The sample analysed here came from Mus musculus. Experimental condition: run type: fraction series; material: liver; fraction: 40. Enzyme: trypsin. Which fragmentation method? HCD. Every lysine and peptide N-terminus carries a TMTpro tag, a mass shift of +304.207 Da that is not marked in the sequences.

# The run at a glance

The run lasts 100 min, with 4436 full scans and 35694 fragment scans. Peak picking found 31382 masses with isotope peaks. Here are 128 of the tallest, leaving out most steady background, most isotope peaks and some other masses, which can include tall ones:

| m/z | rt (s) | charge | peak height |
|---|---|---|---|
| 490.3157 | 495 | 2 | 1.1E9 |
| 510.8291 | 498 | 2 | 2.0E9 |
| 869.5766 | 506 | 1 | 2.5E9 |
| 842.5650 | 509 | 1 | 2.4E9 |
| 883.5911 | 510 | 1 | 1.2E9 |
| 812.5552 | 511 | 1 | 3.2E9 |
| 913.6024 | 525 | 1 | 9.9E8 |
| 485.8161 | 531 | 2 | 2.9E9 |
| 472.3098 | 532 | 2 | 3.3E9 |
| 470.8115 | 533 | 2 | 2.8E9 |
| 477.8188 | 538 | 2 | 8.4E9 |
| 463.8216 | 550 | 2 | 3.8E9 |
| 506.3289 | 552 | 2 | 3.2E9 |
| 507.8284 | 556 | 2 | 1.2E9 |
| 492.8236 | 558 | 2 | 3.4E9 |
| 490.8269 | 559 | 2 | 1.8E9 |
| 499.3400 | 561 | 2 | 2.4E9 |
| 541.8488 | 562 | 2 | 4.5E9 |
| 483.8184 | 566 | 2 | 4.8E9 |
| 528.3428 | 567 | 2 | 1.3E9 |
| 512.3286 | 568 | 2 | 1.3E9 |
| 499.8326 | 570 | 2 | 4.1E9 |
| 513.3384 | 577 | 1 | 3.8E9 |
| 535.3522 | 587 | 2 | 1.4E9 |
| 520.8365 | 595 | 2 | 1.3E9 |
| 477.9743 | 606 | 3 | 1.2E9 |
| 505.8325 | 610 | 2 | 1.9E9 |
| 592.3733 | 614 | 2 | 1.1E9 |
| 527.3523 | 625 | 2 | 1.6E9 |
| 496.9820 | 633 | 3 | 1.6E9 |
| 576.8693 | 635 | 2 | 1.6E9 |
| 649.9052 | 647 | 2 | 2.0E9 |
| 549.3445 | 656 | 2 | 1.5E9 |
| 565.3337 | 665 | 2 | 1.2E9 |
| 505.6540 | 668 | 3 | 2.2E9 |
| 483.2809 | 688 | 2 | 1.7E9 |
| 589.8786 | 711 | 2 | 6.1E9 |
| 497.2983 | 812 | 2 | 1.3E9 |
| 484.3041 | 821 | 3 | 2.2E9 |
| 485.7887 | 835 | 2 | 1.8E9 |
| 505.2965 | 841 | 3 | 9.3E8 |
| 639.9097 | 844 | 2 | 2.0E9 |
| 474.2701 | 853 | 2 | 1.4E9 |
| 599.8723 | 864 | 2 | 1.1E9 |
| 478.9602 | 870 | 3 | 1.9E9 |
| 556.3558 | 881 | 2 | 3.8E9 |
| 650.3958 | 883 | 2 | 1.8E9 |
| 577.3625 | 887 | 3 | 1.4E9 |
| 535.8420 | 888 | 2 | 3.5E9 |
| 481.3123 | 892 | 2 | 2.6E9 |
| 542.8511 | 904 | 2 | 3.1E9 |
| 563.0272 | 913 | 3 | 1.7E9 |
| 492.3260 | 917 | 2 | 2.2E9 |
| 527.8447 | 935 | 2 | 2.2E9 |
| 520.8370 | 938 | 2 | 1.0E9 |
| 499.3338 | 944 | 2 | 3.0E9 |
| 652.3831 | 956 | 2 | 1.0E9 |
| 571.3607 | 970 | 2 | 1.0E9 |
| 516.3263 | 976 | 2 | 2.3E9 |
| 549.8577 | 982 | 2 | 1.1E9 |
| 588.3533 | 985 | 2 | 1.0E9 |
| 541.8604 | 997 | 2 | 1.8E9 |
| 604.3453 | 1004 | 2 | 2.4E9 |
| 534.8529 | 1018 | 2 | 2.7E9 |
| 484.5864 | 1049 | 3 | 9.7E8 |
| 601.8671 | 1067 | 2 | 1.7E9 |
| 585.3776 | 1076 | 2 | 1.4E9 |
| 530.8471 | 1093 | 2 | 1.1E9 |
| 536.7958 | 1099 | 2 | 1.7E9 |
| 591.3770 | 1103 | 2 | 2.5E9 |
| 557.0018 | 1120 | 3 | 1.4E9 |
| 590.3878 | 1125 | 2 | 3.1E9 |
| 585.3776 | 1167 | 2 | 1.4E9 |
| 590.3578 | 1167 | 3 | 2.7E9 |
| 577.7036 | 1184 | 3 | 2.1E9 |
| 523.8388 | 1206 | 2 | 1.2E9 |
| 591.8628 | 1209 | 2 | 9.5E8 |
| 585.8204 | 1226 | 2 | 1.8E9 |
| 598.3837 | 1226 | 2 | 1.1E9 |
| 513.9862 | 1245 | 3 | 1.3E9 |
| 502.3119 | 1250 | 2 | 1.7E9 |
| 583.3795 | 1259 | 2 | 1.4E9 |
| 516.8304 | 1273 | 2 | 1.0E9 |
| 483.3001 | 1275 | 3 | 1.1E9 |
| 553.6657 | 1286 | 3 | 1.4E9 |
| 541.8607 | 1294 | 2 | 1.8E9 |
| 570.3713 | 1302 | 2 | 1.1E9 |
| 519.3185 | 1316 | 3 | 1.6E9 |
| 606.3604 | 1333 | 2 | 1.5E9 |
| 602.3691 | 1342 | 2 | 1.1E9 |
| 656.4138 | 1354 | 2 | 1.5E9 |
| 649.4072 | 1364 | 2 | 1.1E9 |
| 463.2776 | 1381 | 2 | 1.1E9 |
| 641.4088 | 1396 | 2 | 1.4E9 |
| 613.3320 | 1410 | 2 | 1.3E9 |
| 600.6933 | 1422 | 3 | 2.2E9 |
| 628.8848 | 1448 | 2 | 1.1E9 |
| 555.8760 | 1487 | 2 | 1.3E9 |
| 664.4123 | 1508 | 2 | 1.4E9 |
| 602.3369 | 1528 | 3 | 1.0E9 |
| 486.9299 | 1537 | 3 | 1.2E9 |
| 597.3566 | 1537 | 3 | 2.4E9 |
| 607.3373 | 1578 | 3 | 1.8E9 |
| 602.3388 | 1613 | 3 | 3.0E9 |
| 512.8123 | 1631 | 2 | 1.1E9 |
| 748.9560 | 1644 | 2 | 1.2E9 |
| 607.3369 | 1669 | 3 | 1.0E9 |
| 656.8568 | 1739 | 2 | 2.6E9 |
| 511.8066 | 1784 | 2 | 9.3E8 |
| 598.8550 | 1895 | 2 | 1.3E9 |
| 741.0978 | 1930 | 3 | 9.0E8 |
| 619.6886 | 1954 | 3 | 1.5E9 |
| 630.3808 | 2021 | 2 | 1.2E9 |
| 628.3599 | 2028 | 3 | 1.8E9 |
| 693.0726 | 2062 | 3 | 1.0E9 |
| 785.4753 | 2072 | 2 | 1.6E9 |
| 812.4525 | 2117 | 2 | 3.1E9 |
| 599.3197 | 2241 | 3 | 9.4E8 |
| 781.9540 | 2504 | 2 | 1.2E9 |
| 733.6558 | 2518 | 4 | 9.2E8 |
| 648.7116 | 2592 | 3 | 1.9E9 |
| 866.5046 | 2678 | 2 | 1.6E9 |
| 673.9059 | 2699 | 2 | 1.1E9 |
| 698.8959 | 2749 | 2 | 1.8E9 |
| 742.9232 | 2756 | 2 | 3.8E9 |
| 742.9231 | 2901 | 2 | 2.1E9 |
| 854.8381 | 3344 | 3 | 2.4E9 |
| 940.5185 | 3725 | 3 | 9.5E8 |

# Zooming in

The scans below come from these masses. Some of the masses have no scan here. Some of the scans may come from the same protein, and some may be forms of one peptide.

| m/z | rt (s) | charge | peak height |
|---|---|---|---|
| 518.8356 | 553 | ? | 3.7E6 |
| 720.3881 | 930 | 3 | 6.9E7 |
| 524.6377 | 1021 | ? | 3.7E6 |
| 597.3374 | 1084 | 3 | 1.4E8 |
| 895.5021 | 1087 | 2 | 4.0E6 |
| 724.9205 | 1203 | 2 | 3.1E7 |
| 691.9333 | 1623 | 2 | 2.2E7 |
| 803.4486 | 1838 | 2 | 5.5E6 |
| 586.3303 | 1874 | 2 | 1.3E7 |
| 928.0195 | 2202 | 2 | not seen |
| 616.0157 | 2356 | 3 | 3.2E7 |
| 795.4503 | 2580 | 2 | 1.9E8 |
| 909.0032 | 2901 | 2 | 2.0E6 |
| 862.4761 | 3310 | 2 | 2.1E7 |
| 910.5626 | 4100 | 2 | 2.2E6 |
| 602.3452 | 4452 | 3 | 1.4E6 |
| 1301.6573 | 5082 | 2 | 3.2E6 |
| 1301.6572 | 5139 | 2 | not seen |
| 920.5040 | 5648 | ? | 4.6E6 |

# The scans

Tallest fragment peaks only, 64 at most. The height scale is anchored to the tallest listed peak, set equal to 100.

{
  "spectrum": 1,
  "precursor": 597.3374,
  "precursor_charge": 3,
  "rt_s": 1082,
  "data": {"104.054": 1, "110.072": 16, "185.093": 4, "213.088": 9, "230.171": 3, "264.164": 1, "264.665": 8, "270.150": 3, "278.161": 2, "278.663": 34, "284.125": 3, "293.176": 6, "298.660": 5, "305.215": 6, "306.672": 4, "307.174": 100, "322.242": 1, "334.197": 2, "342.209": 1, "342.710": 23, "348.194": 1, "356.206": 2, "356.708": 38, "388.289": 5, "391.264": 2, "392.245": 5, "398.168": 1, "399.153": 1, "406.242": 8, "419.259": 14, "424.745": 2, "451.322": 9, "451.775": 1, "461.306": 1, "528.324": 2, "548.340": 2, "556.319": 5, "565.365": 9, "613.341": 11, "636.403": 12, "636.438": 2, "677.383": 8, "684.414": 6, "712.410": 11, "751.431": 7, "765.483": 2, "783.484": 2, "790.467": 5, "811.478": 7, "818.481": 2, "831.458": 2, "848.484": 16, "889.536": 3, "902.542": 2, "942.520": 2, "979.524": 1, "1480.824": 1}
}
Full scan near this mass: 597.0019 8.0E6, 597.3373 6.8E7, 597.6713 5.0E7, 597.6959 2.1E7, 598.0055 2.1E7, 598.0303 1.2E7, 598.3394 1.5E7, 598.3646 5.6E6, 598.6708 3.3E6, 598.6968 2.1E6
Peak annotations: y1 451.322, y2 565.365, y3 636.403, y4 751.431, y5 848.484, y5^2 424.745, y6 979.524, b1 419.259, b2 556.319, b2^2 278.663, b3 613.341, b3^2 307.174, b4 712.410, b4^2 356.708, b5 811.478, b5^2 406.242, b6 942.520, y2-NH3 548.340, y5-NH3 831.458, b2-NH3^2 270.150, b3-NH3^2 298.660, b4-NH3^2 348.194, a1 391.264, a2 528.324, a4 684.414, a5 783.484, internal PD-CO 185.093, internal PD 213.088, internal PDA 284.125, internal PDAN 398.168, imm(M) 104.054, imm(H) 110.072, tag ion 305.215
Peptide candidates:
1. NHGVVMPDANK	near certain

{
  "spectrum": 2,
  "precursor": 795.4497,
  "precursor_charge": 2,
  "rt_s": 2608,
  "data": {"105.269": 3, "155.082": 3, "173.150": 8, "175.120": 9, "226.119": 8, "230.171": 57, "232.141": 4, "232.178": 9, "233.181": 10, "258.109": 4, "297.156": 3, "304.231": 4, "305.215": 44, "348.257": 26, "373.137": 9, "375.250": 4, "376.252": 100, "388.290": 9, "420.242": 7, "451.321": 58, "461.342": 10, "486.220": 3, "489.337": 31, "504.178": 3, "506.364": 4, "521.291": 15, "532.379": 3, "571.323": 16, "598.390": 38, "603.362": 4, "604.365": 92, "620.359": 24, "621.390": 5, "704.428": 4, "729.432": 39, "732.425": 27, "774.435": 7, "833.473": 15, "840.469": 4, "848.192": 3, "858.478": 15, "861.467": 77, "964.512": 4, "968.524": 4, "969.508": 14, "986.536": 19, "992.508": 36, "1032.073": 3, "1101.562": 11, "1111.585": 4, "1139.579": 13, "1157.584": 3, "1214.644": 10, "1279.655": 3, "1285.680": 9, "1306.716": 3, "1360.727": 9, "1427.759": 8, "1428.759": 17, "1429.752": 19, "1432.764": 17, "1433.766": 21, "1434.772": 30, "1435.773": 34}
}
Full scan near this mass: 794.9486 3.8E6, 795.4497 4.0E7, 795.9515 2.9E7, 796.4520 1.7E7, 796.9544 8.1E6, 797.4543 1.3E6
Peak annotations: y1 451.321, y2 598.390, y3 729.432, y4 858.478, y5 986.536, y6 1101.562, y7 1214.644, b1 376.252, b2 489.337, b3 604.365, b4 732.425, b5 861.467, b6 992.508, b7 1139.579, y4-H2O 840.469, y5-H2O 968.524, y5-NH3 969.508, a1 348.257, a2 461.342, a4 704.428, a5 833.473, a6 964.512, a7 1111.585, internal QE 258.109, internal DQE 373.137, internal IDQE 486.220, internal DQEM 504.178, tag ion 305.215
Peptide candidates:
1. AIDQEMFK	near certain

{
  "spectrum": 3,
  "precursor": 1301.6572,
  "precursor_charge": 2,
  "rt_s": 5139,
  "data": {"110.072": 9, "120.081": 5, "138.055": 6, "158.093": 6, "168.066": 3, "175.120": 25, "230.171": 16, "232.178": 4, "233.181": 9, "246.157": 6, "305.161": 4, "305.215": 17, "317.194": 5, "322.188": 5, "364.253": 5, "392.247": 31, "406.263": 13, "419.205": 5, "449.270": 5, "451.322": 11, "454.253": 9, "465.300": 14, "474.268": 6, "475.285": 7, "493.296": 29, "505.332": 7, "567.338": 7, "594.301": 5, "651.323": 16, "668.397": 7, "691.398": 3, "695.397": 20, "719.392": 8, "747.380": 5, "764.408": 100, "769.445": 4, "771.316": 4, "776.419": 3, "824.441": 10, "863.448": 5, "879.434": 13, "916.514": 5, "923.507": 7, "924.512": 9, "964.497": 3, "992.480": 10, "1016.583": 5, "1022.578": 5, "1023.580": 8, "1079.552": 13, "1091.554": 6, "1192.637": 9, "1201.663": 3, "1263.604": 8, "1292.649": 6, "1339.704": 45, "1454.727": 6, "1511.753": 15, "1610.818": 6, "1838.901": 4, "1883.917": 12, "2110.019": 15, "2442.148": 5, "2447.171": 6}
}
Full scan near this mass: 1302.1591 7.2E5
Peak annotations: y1 175.120, y2 322.188, y5 594.301, y6 651.323, y7 764.408, y8 879.434, y10 1079.552, y11 1192.637, y12 1339.704, y13 1454.727, y14 1511.753, y18 1883.917, y20 2110.019, b1 392.247, b2 493.296, b4 719.392, b5 776.419, b6 863.448, b7 992.480, b8 1091.554, b10 1263.604, b15 1838.901, y1-NH3 158.093, y2-NH3 305.161, y3-NH3 419.205, y7-NH3 747.380, b2-H2O 475.285, a1 364.253, a2 465.300, a4 691.398, a7 964.497, precursor-H2O^2 1292.649, imm(F) 120.081, tag ion 305.215
Peptide candidates:
1. STPEGSEVGDFLSLDLGGTNFR	near certain

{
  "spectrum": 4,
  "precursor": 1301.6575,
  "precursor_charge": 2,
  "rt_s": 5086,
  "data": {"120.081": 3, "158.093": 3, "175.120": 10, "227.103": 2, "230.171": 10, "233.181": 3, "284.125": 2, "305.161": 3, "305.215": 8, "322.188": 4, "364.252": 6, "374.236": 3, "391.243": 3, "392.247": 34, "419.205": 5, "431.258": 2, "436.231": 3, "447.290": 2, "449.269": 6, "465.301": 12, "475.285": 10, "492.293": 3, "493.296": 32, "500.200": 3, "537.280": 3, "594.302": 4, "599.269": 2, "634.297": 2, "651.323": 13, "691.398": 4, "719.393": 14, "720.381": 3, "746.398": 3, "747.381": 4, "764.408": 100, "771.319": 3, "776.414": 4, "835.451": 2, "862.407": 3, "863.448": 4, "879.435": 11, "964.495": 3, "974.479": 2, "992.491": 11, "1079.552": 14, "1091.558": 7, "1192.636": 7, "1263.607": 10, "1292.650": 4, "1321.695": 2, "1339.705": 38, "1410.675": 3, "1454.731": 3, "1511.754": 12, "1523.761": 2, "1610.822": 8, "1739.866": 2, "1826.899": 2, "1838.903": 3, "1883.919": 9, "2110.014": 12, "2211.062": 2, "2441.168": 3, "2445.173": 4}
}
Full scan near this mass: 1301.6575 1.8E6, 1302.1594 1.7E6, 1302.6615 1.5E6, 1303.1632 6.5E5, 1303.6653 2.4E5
Same precursor as scan 3. Shared peaks include that scan's y8, y10, y11, y12, y13, y14, y18 and y20.
Peak annotations: y1 175.120, y2 322.188, y3 436.231, y4 537.280, y5 594.302, y6 651.323, y7 764.408, y8 879.435, y10 1079.552, y11 1192.636, y12 1339.705, y13 1454.731, y14 1511.754, y15 1610.822, y16 1739.866, y17 1826.899, y18 1883.919, y20 2110.014, y21 2211.062, b1 392.247, b2 493.296, b4 719.393, b5 776.414, b6 863.448, b7 992.491, b8 1091.558, b10 1263.607, b11 1410.675, b12 1523.761, b15 1838.903, y1-NH3 158.093, y2-NH3 305.161, y3-NH3 419.205, y6-NH3 634.297, y7-H2O 746.398, y7-NH3 747.381, y8-NH3 862.407, y12-H2O 1321.695, b2-H2O 475.285, b7-H2O 974.479, a1 364.252, a2 465.301, a4 691.398, a6 835.451, a7 964.495, precursor-H2O^2 1292.650, internal PE 227.103, internal PEG 284.125, internal PEGSE 500.200, internal PEGSEV 599.269, imm(F) 120.081, tag ion 305.215
Peptide candidates:
1. STPEGSEVGDFLSLDLGGTNFR	near certain

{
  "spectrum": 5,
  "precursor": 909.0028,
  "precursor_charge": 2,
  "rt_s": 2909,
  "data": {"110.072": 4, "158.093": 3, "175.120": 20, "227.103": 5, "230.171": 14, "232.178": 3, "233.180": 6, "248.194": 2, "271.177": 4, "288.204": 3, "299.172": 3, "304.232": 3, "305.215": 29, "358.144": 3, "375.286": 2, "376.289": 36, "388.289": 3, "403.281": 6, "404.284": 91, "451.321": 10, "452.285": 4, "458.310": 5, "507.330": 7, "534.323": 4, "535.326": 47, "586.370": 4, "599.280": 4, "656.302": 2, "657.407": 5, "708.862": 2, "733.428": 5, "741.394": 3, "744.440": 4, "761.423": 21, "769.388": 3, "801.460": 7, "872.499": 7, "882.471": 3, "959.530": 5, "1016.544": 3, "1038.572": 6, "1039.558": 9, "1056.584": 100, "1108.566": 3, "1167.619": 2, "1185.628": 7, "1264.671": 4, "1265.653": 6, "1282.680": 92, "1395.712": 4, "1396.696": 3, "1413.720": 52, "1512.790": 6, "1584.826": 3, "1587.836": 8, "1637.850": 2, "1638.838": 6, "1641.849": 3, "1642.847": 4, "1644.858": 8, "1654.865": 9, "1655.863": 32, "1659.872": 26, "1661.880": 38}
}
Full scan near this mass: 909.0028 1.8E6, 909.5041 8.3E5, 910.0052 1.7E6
Peak annotations: y1 175.120, y2 288.204, y4 458.310, y5 586.370, y6 657.407, y7 744.440, y8 801.460, y9 872.499, y10 959.530, y11 1056.584, y12 1185.628, y13 1282.680, y14 1413.720, b1 404.284, b2 535.326, b4 761.423, b7 1016.544, y1-NH3 158.093, y2-NH3 271.177, y11-H2O 1038.572, y11-NH3 1039.558, y12-H2O 1167.619, y13-H2O 1264.671, y13-NH3 1265.653, y14-H2O 1395.712, y14-NH3 1396.696, a1 376.289, a2 507.330, a4 733.428, internal PE 227.103, internal QGL 299.172, internal MPE 358.144, tag ion 305.215
Peptide candidates:
1. VMPEPSAGSAQGLLR	near certain

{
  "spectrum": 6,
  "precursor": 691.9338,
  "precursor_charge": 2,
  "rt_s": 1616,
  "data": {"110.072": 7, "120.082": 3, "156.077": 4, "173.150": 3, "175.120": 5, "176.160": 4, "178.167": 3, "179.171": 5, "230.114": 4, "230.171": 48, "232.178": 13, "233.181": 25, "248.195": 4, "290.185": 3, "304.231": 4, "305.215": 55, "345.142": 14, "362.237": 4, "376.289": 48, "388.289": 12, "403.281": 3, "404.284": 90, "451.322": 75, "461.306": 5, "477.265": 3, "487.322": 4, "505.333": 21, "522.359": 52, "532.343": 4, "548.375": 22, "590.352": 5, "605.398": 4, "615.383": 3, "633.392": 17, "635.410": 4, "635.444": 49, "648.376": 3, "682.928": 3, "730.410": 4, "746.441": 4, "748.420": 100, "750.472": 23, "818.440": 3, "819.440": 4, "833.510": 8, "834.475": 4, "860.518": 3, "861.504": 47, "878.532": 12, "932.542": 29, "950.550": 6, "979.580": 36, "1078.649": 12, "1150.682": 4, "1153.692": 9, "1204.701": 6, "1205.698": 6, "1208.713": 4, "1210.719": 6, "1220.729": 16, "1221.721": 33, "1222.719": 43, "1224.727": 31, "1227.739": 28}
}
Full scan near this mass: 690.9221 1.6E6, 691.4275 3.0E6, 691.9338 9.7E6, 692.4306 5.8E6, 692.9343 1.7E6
Peak annotations: y1 451.322, y2 522.359, y3 635.444, y4 750.472, y5 878.532, y6 979.580, b1 404.284, b2 505.333, b3 633.392, b4 748.420, b5 861.504, b6 932.542, y5-H2O 860.518, b2-H2O 487.322, b3-H2O 615.383, b4-H2O 730.410, a1 376.289, a3 605.398, a5 833.510, precursor-H2O^2 682.928, internal TQ 230.114, internal TQD 345.142, tag ion 305.215
Peptide candidates:
1. VTQDLAK	near certain

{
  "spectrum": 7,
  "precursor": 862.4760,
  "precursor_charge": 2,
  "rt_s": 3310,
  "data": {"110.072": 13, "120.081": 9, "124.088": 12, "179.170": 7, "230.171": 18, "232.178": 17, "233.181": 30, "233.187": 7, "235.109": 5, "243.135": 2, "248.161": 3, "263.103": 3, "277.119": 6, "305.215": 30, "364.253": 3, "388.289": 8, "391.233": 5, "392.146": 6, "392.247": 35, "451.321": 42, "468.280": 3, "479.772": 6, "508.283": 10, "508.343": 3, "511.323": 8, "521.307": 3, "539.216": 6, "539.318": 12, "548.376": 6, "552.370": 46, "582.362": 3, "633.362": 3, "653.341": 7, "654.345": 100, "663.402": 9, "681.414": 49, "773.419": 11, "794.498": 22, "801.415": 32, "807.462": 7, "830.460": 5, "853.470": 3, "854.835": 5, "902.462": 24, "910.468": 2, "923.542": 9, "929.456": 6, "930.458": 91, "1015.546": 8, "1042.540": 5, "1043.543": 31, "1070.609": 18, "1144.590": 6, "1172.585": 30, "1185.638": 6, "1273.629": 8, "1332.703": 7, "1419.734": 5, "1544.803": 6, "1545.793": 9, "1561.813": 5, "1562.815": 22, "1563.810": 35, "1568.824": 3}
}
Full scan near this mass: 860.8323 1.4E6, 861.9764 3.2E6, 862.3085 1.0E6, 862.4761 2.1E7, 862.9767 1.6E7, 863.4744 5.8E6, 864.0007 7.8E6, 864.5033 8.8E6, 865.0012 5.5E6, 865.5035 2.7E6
Peak annotations: y1 451.321, y2 552.370, y3 681.414, y4 794.498, y5 923.542, y6 1070.609, y7 1185.638, y8 1332.703, b1 392.247, b2 539.318, b3 654.345, b4 801.415, b5 930.458, b6 1043.543, b7 1172.585, b8 1273.629, y3-H2O 663.402, b2-H2O 521.307, a1 364.253, a2 511.323, a4 773.419, a5 902.462, a6 1015.546, a7 1144.590, precursor-H2O^2 853.470, internal FD-CO 235.109, internal EI 243.135, internal FD 263.103, internal FE 277.119, internal DFE 392.146, internal FDFE 539.216, imm(F) 120.081, tag ion 305.215
Peptide candidates:
1. SFDFEIETK	near certain

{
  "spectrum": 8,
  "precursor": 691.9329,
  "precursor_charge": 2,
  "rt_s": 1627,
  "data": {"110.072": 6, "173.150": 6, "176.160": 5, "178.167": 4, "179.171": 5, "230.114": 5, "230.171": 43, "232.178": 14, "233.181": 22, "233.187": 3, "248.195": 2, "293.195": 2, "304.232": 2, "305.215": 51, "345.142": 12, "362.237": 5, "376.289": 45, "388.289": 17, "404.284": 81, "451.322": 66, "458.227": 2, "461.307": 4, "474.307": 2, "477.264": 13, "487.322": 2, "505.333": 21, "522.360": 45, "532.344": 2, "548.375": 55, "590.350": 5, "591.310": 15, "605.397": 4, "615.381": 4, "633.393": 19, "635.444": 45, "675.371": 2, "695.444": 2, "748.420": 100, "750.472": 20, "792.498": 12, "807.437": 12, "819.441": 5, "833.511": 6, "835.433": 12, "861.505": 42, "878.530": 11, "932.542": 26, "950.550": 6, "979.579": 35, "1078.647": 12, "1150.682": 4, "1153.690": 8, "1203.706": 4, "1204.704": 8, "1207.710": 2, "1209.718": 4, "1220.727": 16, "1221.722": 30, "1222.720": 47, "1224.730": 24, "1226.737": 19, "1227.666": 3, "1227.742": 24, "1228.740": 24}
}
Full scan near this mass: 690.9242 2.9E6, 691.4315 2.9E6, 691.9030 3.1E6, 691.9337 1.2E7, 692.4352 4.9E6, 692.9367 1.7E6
Same precursor as scan 6 and at about the same time. The peaks in common include scan 6's b5, b6, y1, y2, y3, y4, y5 and y6.
Peak annotations: y1 451.322, y2 522.360, y3 635.444, y4 750.472, y5 878.530, y6 979.579, b1 404.284, b2 505.333, b3 633.393, b4 748.420, b5 861.505, b6 932.542, b2-H2O 487.322, b3-H2O 615.381, a1 376.289, a3 605.397, a5 833.511, internal TQ 230.114, internal TQD 345.142, internal TQDL 458.227, tag ion 305.215
Peptide candidates:
1. VTQDLAK	near certain
Another precursor seems to contribute: GDNPFPK/2 at m/z 691.90, with b2 477.264, y2 548.375, b3 591.310, y3 695.444, y4 792.498, b5 835.433

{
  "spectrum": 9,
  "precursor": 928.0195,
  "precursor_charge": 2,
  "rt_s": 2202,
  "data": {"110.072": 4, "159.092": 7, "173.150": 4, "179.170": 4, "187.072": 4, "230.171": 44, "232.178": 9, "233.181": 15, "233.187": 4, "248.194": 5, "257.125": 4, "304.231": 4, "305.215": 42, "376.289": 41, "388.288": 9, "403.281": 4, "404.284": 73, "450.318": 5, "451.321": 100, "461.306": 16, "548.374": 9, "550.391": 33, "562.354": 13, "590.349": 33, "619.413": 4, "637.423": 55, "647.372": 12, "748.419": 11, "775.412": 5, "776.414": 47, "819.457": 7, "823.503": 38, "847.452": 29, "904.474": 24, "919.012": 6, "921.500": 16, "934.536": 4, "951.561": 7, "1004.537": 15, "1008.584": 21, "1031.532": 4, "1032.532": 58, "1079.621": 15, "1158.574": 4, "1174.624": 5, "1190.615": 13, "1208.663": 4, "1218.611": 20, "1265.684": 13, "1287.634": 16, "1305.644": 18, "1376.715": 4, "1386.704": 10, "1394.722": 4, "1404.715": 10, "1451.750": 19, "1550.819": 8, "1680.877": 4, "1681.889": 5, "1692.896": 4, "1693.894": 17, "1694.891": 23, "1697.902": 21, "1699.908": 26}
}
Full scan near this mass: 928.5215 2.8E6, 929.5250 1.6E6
Peak annotations: y1 451.321, y2 550.391, y3 637.423, y4 823.503, y5 951.561, y6 1008.584, y7 1079.621, y8 1208.663, y9 1265.684, y10 1394.722, y11 1451.750, b1 404.284, b2 461.306, b3 590.349, b4 647.372, b5 776.414, b6 847.452, b7 904.474, b8 1032.532, b9 1218.611, b10 1305.644, b11 1404.715, y3-H2O 619.413, y5-NH3 934.536, y10-H2O 1376.715, b10-H2O 1287.634, b11-H2O 1386.704, a1 376.289, a3 562.354, a5 748.419, a6 819.457, a8 1004.537, a9 1190.615, precursor-H2O^2 919.012, internal GE 187.072, internal AGQ 257.125, imm(W) 159.092, tag ion 305.215
Peptide candidates:
1. VGEGEAGQWSVK	near certain

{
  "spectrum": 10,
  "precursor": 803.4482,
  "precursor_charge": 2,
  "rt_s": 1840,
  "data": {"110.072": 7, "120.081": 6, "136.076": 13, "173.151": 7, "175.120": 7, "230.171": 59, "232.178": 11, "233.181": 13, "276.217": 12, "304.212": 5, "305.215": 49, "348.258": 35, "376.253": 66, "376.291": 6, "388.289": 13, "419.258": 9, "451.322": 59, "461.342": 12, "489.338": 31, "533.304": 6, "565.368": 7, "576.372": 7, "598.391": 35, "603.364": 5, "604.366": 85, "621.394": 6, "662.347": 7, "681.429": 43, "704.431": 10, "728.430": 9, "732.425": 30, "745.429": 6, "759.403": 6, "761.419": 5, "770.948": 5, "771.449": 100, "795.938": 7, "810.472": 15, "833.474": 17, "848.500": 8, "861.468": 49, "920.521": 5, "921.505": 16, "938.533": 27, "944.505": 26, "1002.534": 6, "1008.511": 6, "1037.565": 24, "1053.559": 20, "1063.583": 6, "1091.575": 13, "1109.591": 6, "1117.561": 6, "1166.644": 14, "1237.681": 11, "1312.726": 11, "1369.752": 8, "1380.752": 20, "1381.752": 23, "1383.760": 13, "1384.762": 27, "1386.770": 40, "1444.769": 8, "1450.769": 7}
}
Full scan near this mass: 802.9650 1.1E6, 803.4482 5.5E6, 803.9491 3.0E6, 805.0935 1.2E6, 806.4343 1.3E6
Compared with scan 2, the neutral mass is about 16.00 Da heavier. Recurring here: scan 2's b1, b2, b3, b4, b5, y1 and y2. Moved by the same mass: that scan's b6 to 1008.511, y3 to 745.429, y5 to 1002.534, y6 to 1117.561.
Peak annotations: y1 451.322, y2 598.391, y3 745.429, y5 1002.534, y6 1117.561, b1 376.253, b2 489.338, b3 604.366, b4 732.425, b5 861.468, b6 1008.511, y3-CH4SO 681.429, y4-CH4SO 810.472, y5-CH4SO 938.533, y6-CH4SO 1053.559, y7-CH4SO 1166.644, b6-CH4SO 944.505, b7-CH4SO 1091.575, a1 348.258, a2 461.342, a3 576.372, a4 704.431, a5 833.474, precursor-CH4SO^2 771.449, imm(F) 120.081, tag ion 305.215
Peptide candidates:
1. AIDQEM(ox)FK	near certain

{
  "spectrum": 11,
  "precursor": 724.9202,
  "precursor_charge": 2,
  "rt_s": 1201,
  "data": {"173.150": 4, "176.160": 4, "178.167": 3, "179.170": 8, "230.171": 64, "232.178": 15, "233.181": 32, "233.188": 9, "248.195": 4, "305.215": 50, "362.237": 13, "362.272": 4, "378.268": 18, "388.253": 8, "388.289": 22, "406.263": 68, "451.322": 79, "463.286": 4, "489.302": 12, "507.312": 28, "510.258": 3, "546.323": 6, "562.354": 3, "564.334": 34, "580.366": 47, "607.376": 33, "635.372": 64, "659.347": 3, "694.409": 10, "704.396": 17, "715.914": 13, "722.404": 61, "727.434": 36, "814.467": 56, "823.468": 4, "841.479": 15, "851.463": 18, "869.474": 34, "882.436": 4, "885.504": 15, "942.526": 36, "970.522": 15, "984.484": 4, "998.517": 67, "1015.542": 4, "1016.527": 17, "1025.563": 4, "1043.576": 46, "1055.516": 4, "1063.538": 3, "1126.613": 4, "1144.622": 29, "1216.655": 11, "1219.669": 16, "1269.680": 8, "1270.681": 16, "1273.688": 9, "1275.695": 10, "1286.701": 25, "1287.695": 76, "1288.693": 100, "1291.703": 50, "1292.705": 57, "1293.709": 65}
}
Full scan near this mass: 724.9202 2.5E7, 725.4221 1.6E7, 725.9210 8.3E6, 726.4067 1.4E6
Peak annotations: y1 451.322, y2 580.366, y3 727.434, y4 814.467, y5 885.504, y6 942.526, y7 1043.576, b1 406.263, b2 507.312, b3 564.334, b4 635.372, b5 722.404, b6 869.474, b7 998.517, y2-H2O 562.354, y7-H2O 1025.563, b2-H2O 489.302, b3-H2O 546.323, b5-H2O 704.396, b6-H2O 851.463, a1 378.268, a4 607.376, a5 694.409, a6 841.479, a7 970.522, precursor-H2O^2 715.914, tag ion 305.215
Peptide candidates:
1. TTGASFEK	near certain

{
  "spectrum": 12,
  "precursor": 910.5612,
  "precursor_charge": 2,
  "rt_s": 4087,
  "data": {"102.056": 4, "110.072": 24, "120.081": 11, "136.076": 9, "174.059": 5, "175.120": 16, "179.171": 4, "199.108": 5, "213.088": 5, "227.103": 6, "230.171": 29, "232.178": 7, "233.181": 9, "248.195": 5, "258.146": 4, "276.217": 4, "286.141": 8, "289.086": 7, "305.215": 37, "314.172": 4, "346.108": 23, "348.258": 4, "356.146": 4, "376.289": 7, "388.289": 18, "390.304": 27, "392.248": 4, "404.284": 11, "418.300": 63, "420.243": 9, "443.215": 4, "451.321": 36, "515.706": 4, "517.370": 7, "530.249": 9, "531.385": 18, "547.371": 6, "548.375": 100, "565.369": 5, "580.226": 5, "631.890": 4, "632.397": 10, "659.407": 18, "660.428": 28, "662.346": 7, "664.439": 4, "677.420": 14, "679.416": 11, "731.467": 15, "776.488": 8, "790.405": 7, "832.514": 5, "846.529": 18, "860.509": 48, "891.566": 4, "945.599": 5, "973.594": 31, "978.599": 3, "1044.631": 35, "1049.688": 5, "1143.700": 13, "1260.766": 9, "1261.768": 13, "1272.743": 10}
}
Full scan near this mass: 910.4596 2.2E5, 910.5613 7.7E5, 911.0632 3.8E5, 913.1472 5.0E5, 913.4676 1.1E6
Peak annotations: y1 451.321, y2 548.375, y3 677.420, y4 776.488, b1 418.300, b2 531.385, b3 660.428, b4 731.467, b5 860.509, b6 973.594, b7 1044.631, b8 1143.700, b9 1272.743, y3-H2O 659.407, a1 390.304, a5 832.514, a6 945.599, internal EP-CO 199.108, internal EP 227.103, internal LEA 314.172, internal LEAE 443.215, imm(E) 102.056, tag ion 305.215
Peptide candidates:
1. ILEAELAVEPK	near certain

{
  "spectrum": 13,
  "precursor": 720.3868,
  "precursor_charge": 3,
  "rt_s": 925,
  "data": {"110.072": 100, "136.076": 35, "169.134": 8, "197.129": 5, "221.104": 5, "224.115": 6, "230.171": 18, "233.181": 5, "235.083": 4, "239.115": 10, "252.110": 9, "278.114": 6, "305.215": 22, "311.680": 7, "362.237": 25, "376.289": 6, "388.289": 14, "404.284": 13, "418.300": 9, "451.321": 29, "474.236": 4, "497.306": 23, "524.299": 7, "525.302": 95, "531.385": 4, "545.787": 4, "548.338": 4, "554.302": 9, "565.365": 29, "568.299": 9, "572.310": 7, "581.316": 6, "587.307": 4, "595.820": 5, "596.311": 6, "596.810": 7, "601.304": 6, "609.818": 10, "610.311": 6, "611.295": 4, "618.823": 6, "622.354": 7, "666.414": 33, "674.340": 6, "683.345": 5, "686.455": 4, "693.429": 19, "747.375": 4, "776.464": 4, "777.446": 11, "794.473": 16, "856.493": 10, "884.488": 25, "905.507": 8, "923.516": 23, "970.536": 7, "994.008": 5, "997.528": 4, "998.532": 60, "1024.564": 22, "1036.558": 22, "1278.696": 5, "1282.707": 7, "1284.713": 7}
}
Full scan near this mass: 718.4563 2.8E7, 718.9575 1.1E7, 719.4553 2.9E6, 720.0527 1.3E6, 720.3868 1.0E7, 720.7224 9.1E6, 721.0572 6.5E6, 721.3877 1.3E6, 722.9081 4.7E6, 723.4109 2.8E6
Peak annotations: y1 451.321, y2 565.365, y3 666.414, y4 794.473, y5 923.516, y6 1024.564, y7^2 581.316, b1 362.237, b2 525.302, b3 622.354, b5 884.488, b6 998.532, b7^2 568.299, b8^2 618.823, b9^2 683.345, b10^2 747.375, y2-NH3 548.338, y4-H2O 776.464, y4-NH3 777.446, y5-H2O 905.507, y7-H2O^2 572.310, b8-H2O^2 609.818, b8-NH3^2 610.311, b9-H2O^2 674.340, a2 497.306, a5 856.493, a6 970.536, internal PV-CO 169.134, internal PV 197.129, internal HT-H2O 221.104, internal NH-CO 224.115, internal HT 239.115, internal NH 252.110, internal YN 278.114, internal PVYN 474.236, internal PVYNH 611.295, imm(H) 110.072, imm(Y) 136.076, tag ion 305.215
Peptide candidates:
1. GYPVYNHTEQTNK	near certain

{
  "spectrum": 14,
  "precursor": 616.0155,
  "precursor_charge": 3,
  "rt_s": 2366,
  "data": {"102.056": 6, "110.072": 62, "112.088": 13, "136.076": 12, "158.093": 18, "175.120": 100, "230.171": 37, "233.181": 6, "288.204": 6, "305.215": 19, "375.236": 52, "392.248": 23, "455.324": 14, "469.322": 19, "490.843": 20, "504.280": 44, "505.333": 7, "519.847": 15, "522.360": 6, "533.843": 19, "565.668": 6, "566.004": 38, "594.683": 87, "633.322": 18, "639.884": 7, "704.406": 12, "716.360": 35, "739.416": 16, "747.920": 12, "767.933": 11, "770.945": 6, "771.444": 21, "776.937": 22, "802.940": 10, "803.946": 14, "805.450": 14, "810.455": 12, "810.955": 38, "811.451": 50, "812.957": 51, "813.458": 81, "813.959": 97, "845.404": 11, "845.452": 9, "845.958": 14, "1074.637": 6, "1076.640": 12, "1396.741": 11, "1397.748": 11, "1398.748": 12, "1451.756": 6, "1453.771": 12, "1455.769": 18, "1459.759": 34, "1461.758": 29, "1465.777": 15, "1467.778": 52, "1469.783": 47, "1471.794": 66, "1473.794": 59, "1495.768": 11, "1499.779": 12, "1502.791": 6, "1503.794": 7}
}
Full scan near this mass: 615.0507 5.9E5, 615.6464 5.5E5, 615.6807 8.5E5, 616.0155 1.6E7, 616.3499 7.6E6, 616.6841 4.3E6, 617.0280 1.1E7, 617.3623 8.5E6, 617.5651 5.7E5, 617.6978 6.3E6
Peak annotations: y1 175.120, y2 288.204, y3 375.236, y4 504.280, y5 633.322, b1 392.248, b2 505.333, b3^2 469.322, b4^2 533.843, b7 1471.794, y1-NH3 158.093, y6-CH4SO 716.360, y7-CH4SO 845.404, precursor-CH4SO^3 594.683, imm(E) 102.056, imm(R-NH3) 112.088, tag ion 305.215
Peptide candidates:
1. SLKEM(ox)EESIR	near certain

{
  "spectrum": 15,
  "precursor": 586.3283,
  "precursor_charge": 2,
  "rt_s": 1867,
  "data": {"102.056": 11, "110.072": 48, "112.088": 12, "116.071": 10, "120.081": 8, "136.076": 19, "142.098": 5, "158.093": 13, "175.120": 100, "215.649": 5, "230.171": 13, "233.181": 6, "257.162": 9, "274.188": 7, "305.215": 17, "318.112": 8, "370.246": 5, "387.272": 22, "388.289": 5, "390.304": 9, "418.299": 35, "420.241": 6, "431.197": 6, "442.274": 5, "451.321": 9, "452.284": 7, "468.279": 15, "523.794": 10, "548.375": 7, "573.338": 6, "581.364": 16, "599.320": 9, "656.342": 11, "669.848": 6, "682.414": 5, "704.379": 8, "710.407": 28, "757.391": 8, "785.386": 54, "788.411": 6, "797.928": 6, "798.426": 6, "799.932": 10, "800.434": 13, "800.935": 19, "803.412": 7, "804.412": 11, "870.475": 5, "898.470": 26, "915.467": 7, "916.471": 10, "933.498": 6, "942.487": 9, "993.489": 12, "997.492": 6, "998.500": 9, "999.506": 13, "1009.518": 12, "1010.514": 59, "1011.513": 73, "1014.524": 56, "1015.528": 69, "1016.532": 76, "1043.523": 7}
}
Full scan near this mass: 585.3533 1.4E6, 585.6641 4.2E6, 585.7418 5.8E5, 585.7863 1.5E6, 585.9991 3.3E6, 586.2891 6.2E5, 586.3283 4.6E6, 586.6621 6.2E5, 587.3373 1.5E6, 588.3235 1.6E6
Peak annotations: y1 175.120, y2 274.188, y3 387.272, y5 573.338, y6 704.379, b1 468.279, b2 599.320, b3 656.342, b4 785.386, b5 898.470, y1-NH3 158.093, y2-NH3 257.162, y3-NH3 370.246, a4 757.391, a5 870.475, internal MGE 318.112, internal MGEL 431.197, imm(E) 102.056, imm(R-NH3) 112.088, imm(Y) 136.076, tag ion 305.215
Peptide candidates:
1. YMGELVR	near certain

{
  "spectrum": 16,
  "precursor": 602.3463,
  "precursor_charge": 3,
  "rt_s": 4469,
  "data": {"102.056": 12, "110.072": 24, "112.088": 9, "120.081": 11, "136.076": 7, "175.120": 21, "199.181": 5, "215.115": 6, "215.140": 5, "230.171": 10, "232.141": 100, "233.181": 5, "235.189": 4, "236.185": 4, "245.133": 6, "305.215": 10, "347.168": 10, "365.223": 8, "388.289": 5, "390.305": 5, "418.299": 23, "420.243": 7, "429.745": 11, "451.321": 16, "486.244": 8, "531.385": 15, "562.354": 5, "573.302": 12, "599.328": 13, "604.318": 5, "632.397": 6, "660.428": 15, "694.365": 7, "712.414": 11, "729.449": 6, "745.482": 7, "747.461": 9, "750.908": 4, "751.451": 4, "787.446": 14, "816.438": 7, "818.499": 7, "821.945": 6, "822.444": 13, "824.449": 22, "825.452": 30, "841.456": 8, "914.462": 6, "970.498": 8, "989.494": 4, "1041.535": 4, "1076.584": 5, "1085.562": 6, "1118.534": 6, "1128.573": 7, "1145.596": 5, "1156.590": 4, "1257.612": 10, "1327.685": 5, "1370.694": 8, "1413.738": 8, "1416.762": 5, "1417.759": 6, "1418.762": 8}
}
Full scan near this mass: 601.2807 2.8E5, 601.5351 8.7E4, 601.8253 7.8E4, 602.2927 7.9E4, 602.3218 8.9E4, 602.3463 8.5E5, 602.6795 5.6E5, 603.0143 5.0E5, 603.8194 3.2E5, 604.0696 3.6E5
Peak annotations: y1 175.120, y2 232.141, y3 347.168, y6^2 365.223, y7^2 429.745, y10 1145.596, y10^2 573.302, y12^2 694.365, b1 418.299, b2 531.385, b3 660.428, b4 747.461, b5 818.499, b7 1076.584, b11^2 787.446, y2-NH3 215.115, y4-NH3 486.244, y5-NH3 599.328, y6-NH3 712.414, y7-NH3 841.456, y8-NH3 970.498, y9-NH3 1041.535, y10-NH3 1128.573, y11-NH3 1257.612, y12-NH3 1370.694, a1 390.305, imm(E) 102.056, imm(R-NH3) 112.088, tag ion 305.215
Peptide candidates:
1. LIESAEELIRDGR	near certain

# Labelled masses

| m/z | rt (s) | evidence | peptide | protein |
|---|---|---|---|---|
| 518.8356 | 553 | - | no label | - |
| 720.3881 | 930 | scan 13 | GYPVYNHTEQTNK | Gm4952 |
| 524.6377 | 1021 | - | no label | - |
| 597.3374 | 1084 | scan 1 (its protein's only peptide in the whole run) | NHGVVMPDANK | Aldh6a1 (rests on one peptide) |
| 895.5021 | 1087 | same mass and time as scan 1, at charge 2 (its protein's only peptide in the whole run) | NHGVVMPDANK | Aldh6a1 (rests on one peptide) |
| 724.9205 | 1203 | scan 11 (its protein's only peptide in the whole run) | TTGASFEK | Scamp1 (rests on one peptide) |
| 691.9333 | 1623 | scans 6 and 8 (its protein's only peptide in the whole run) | VTQDLAK | Clec4g (rests on one peptide) |
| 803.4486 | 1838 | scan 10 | AIDQEM(ox)FK | Gm4952 |
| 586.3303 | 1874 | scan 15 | YMGELVR | Gck (or a close relative) |
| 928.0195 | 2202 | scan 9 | VGEGEAGQWSVK | Gck |
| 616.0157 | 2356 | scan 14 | SLKEM(ox)EESIR | Prkcsh |
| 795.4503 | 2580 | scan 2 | AIDQEMFK | Gm4952 |
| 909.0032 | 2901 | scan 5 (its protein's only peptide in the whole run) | VMPEPSAGSAQGLLR | Gatad2a (rests on one peptide) |
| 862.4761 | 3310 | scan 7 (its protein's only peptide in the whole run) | SFDFEIETK | Ssrp1 (rests on one peptide) |
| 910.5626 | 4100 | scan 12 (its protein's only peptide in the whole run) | ILEAELAVEPK | Rxrg (or a close relative) (rests on one peptide) |
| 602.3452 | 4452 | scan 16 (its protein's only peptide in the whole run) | LIESAEELIRDGR | Dnajc3 (rests on one peptide) |
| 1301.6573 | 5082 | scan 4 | STPEGSEVGDFLSLDLGGTNFR | Gck |
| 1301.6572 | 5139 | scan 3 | STPEGSEVGDFLSLDLGGTNFR | Gck |
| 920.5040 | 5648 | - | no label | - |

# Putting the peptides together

- Scans 2, 10 and 13: 2 peptides of Glycine N-acyltransferase-like protein (Gm4952, Q5FW57). These scans cover residues 162-169 and 258-270 of its 296 residues.
- Scans 3, 4, 9 and 15: 3 peptides of Hexokinase-4 (Gck, P52792). These scans cover residues 64-85, 91-102 and 297-303 of its 465 residues. 1 of the peptides could also come from a close relative.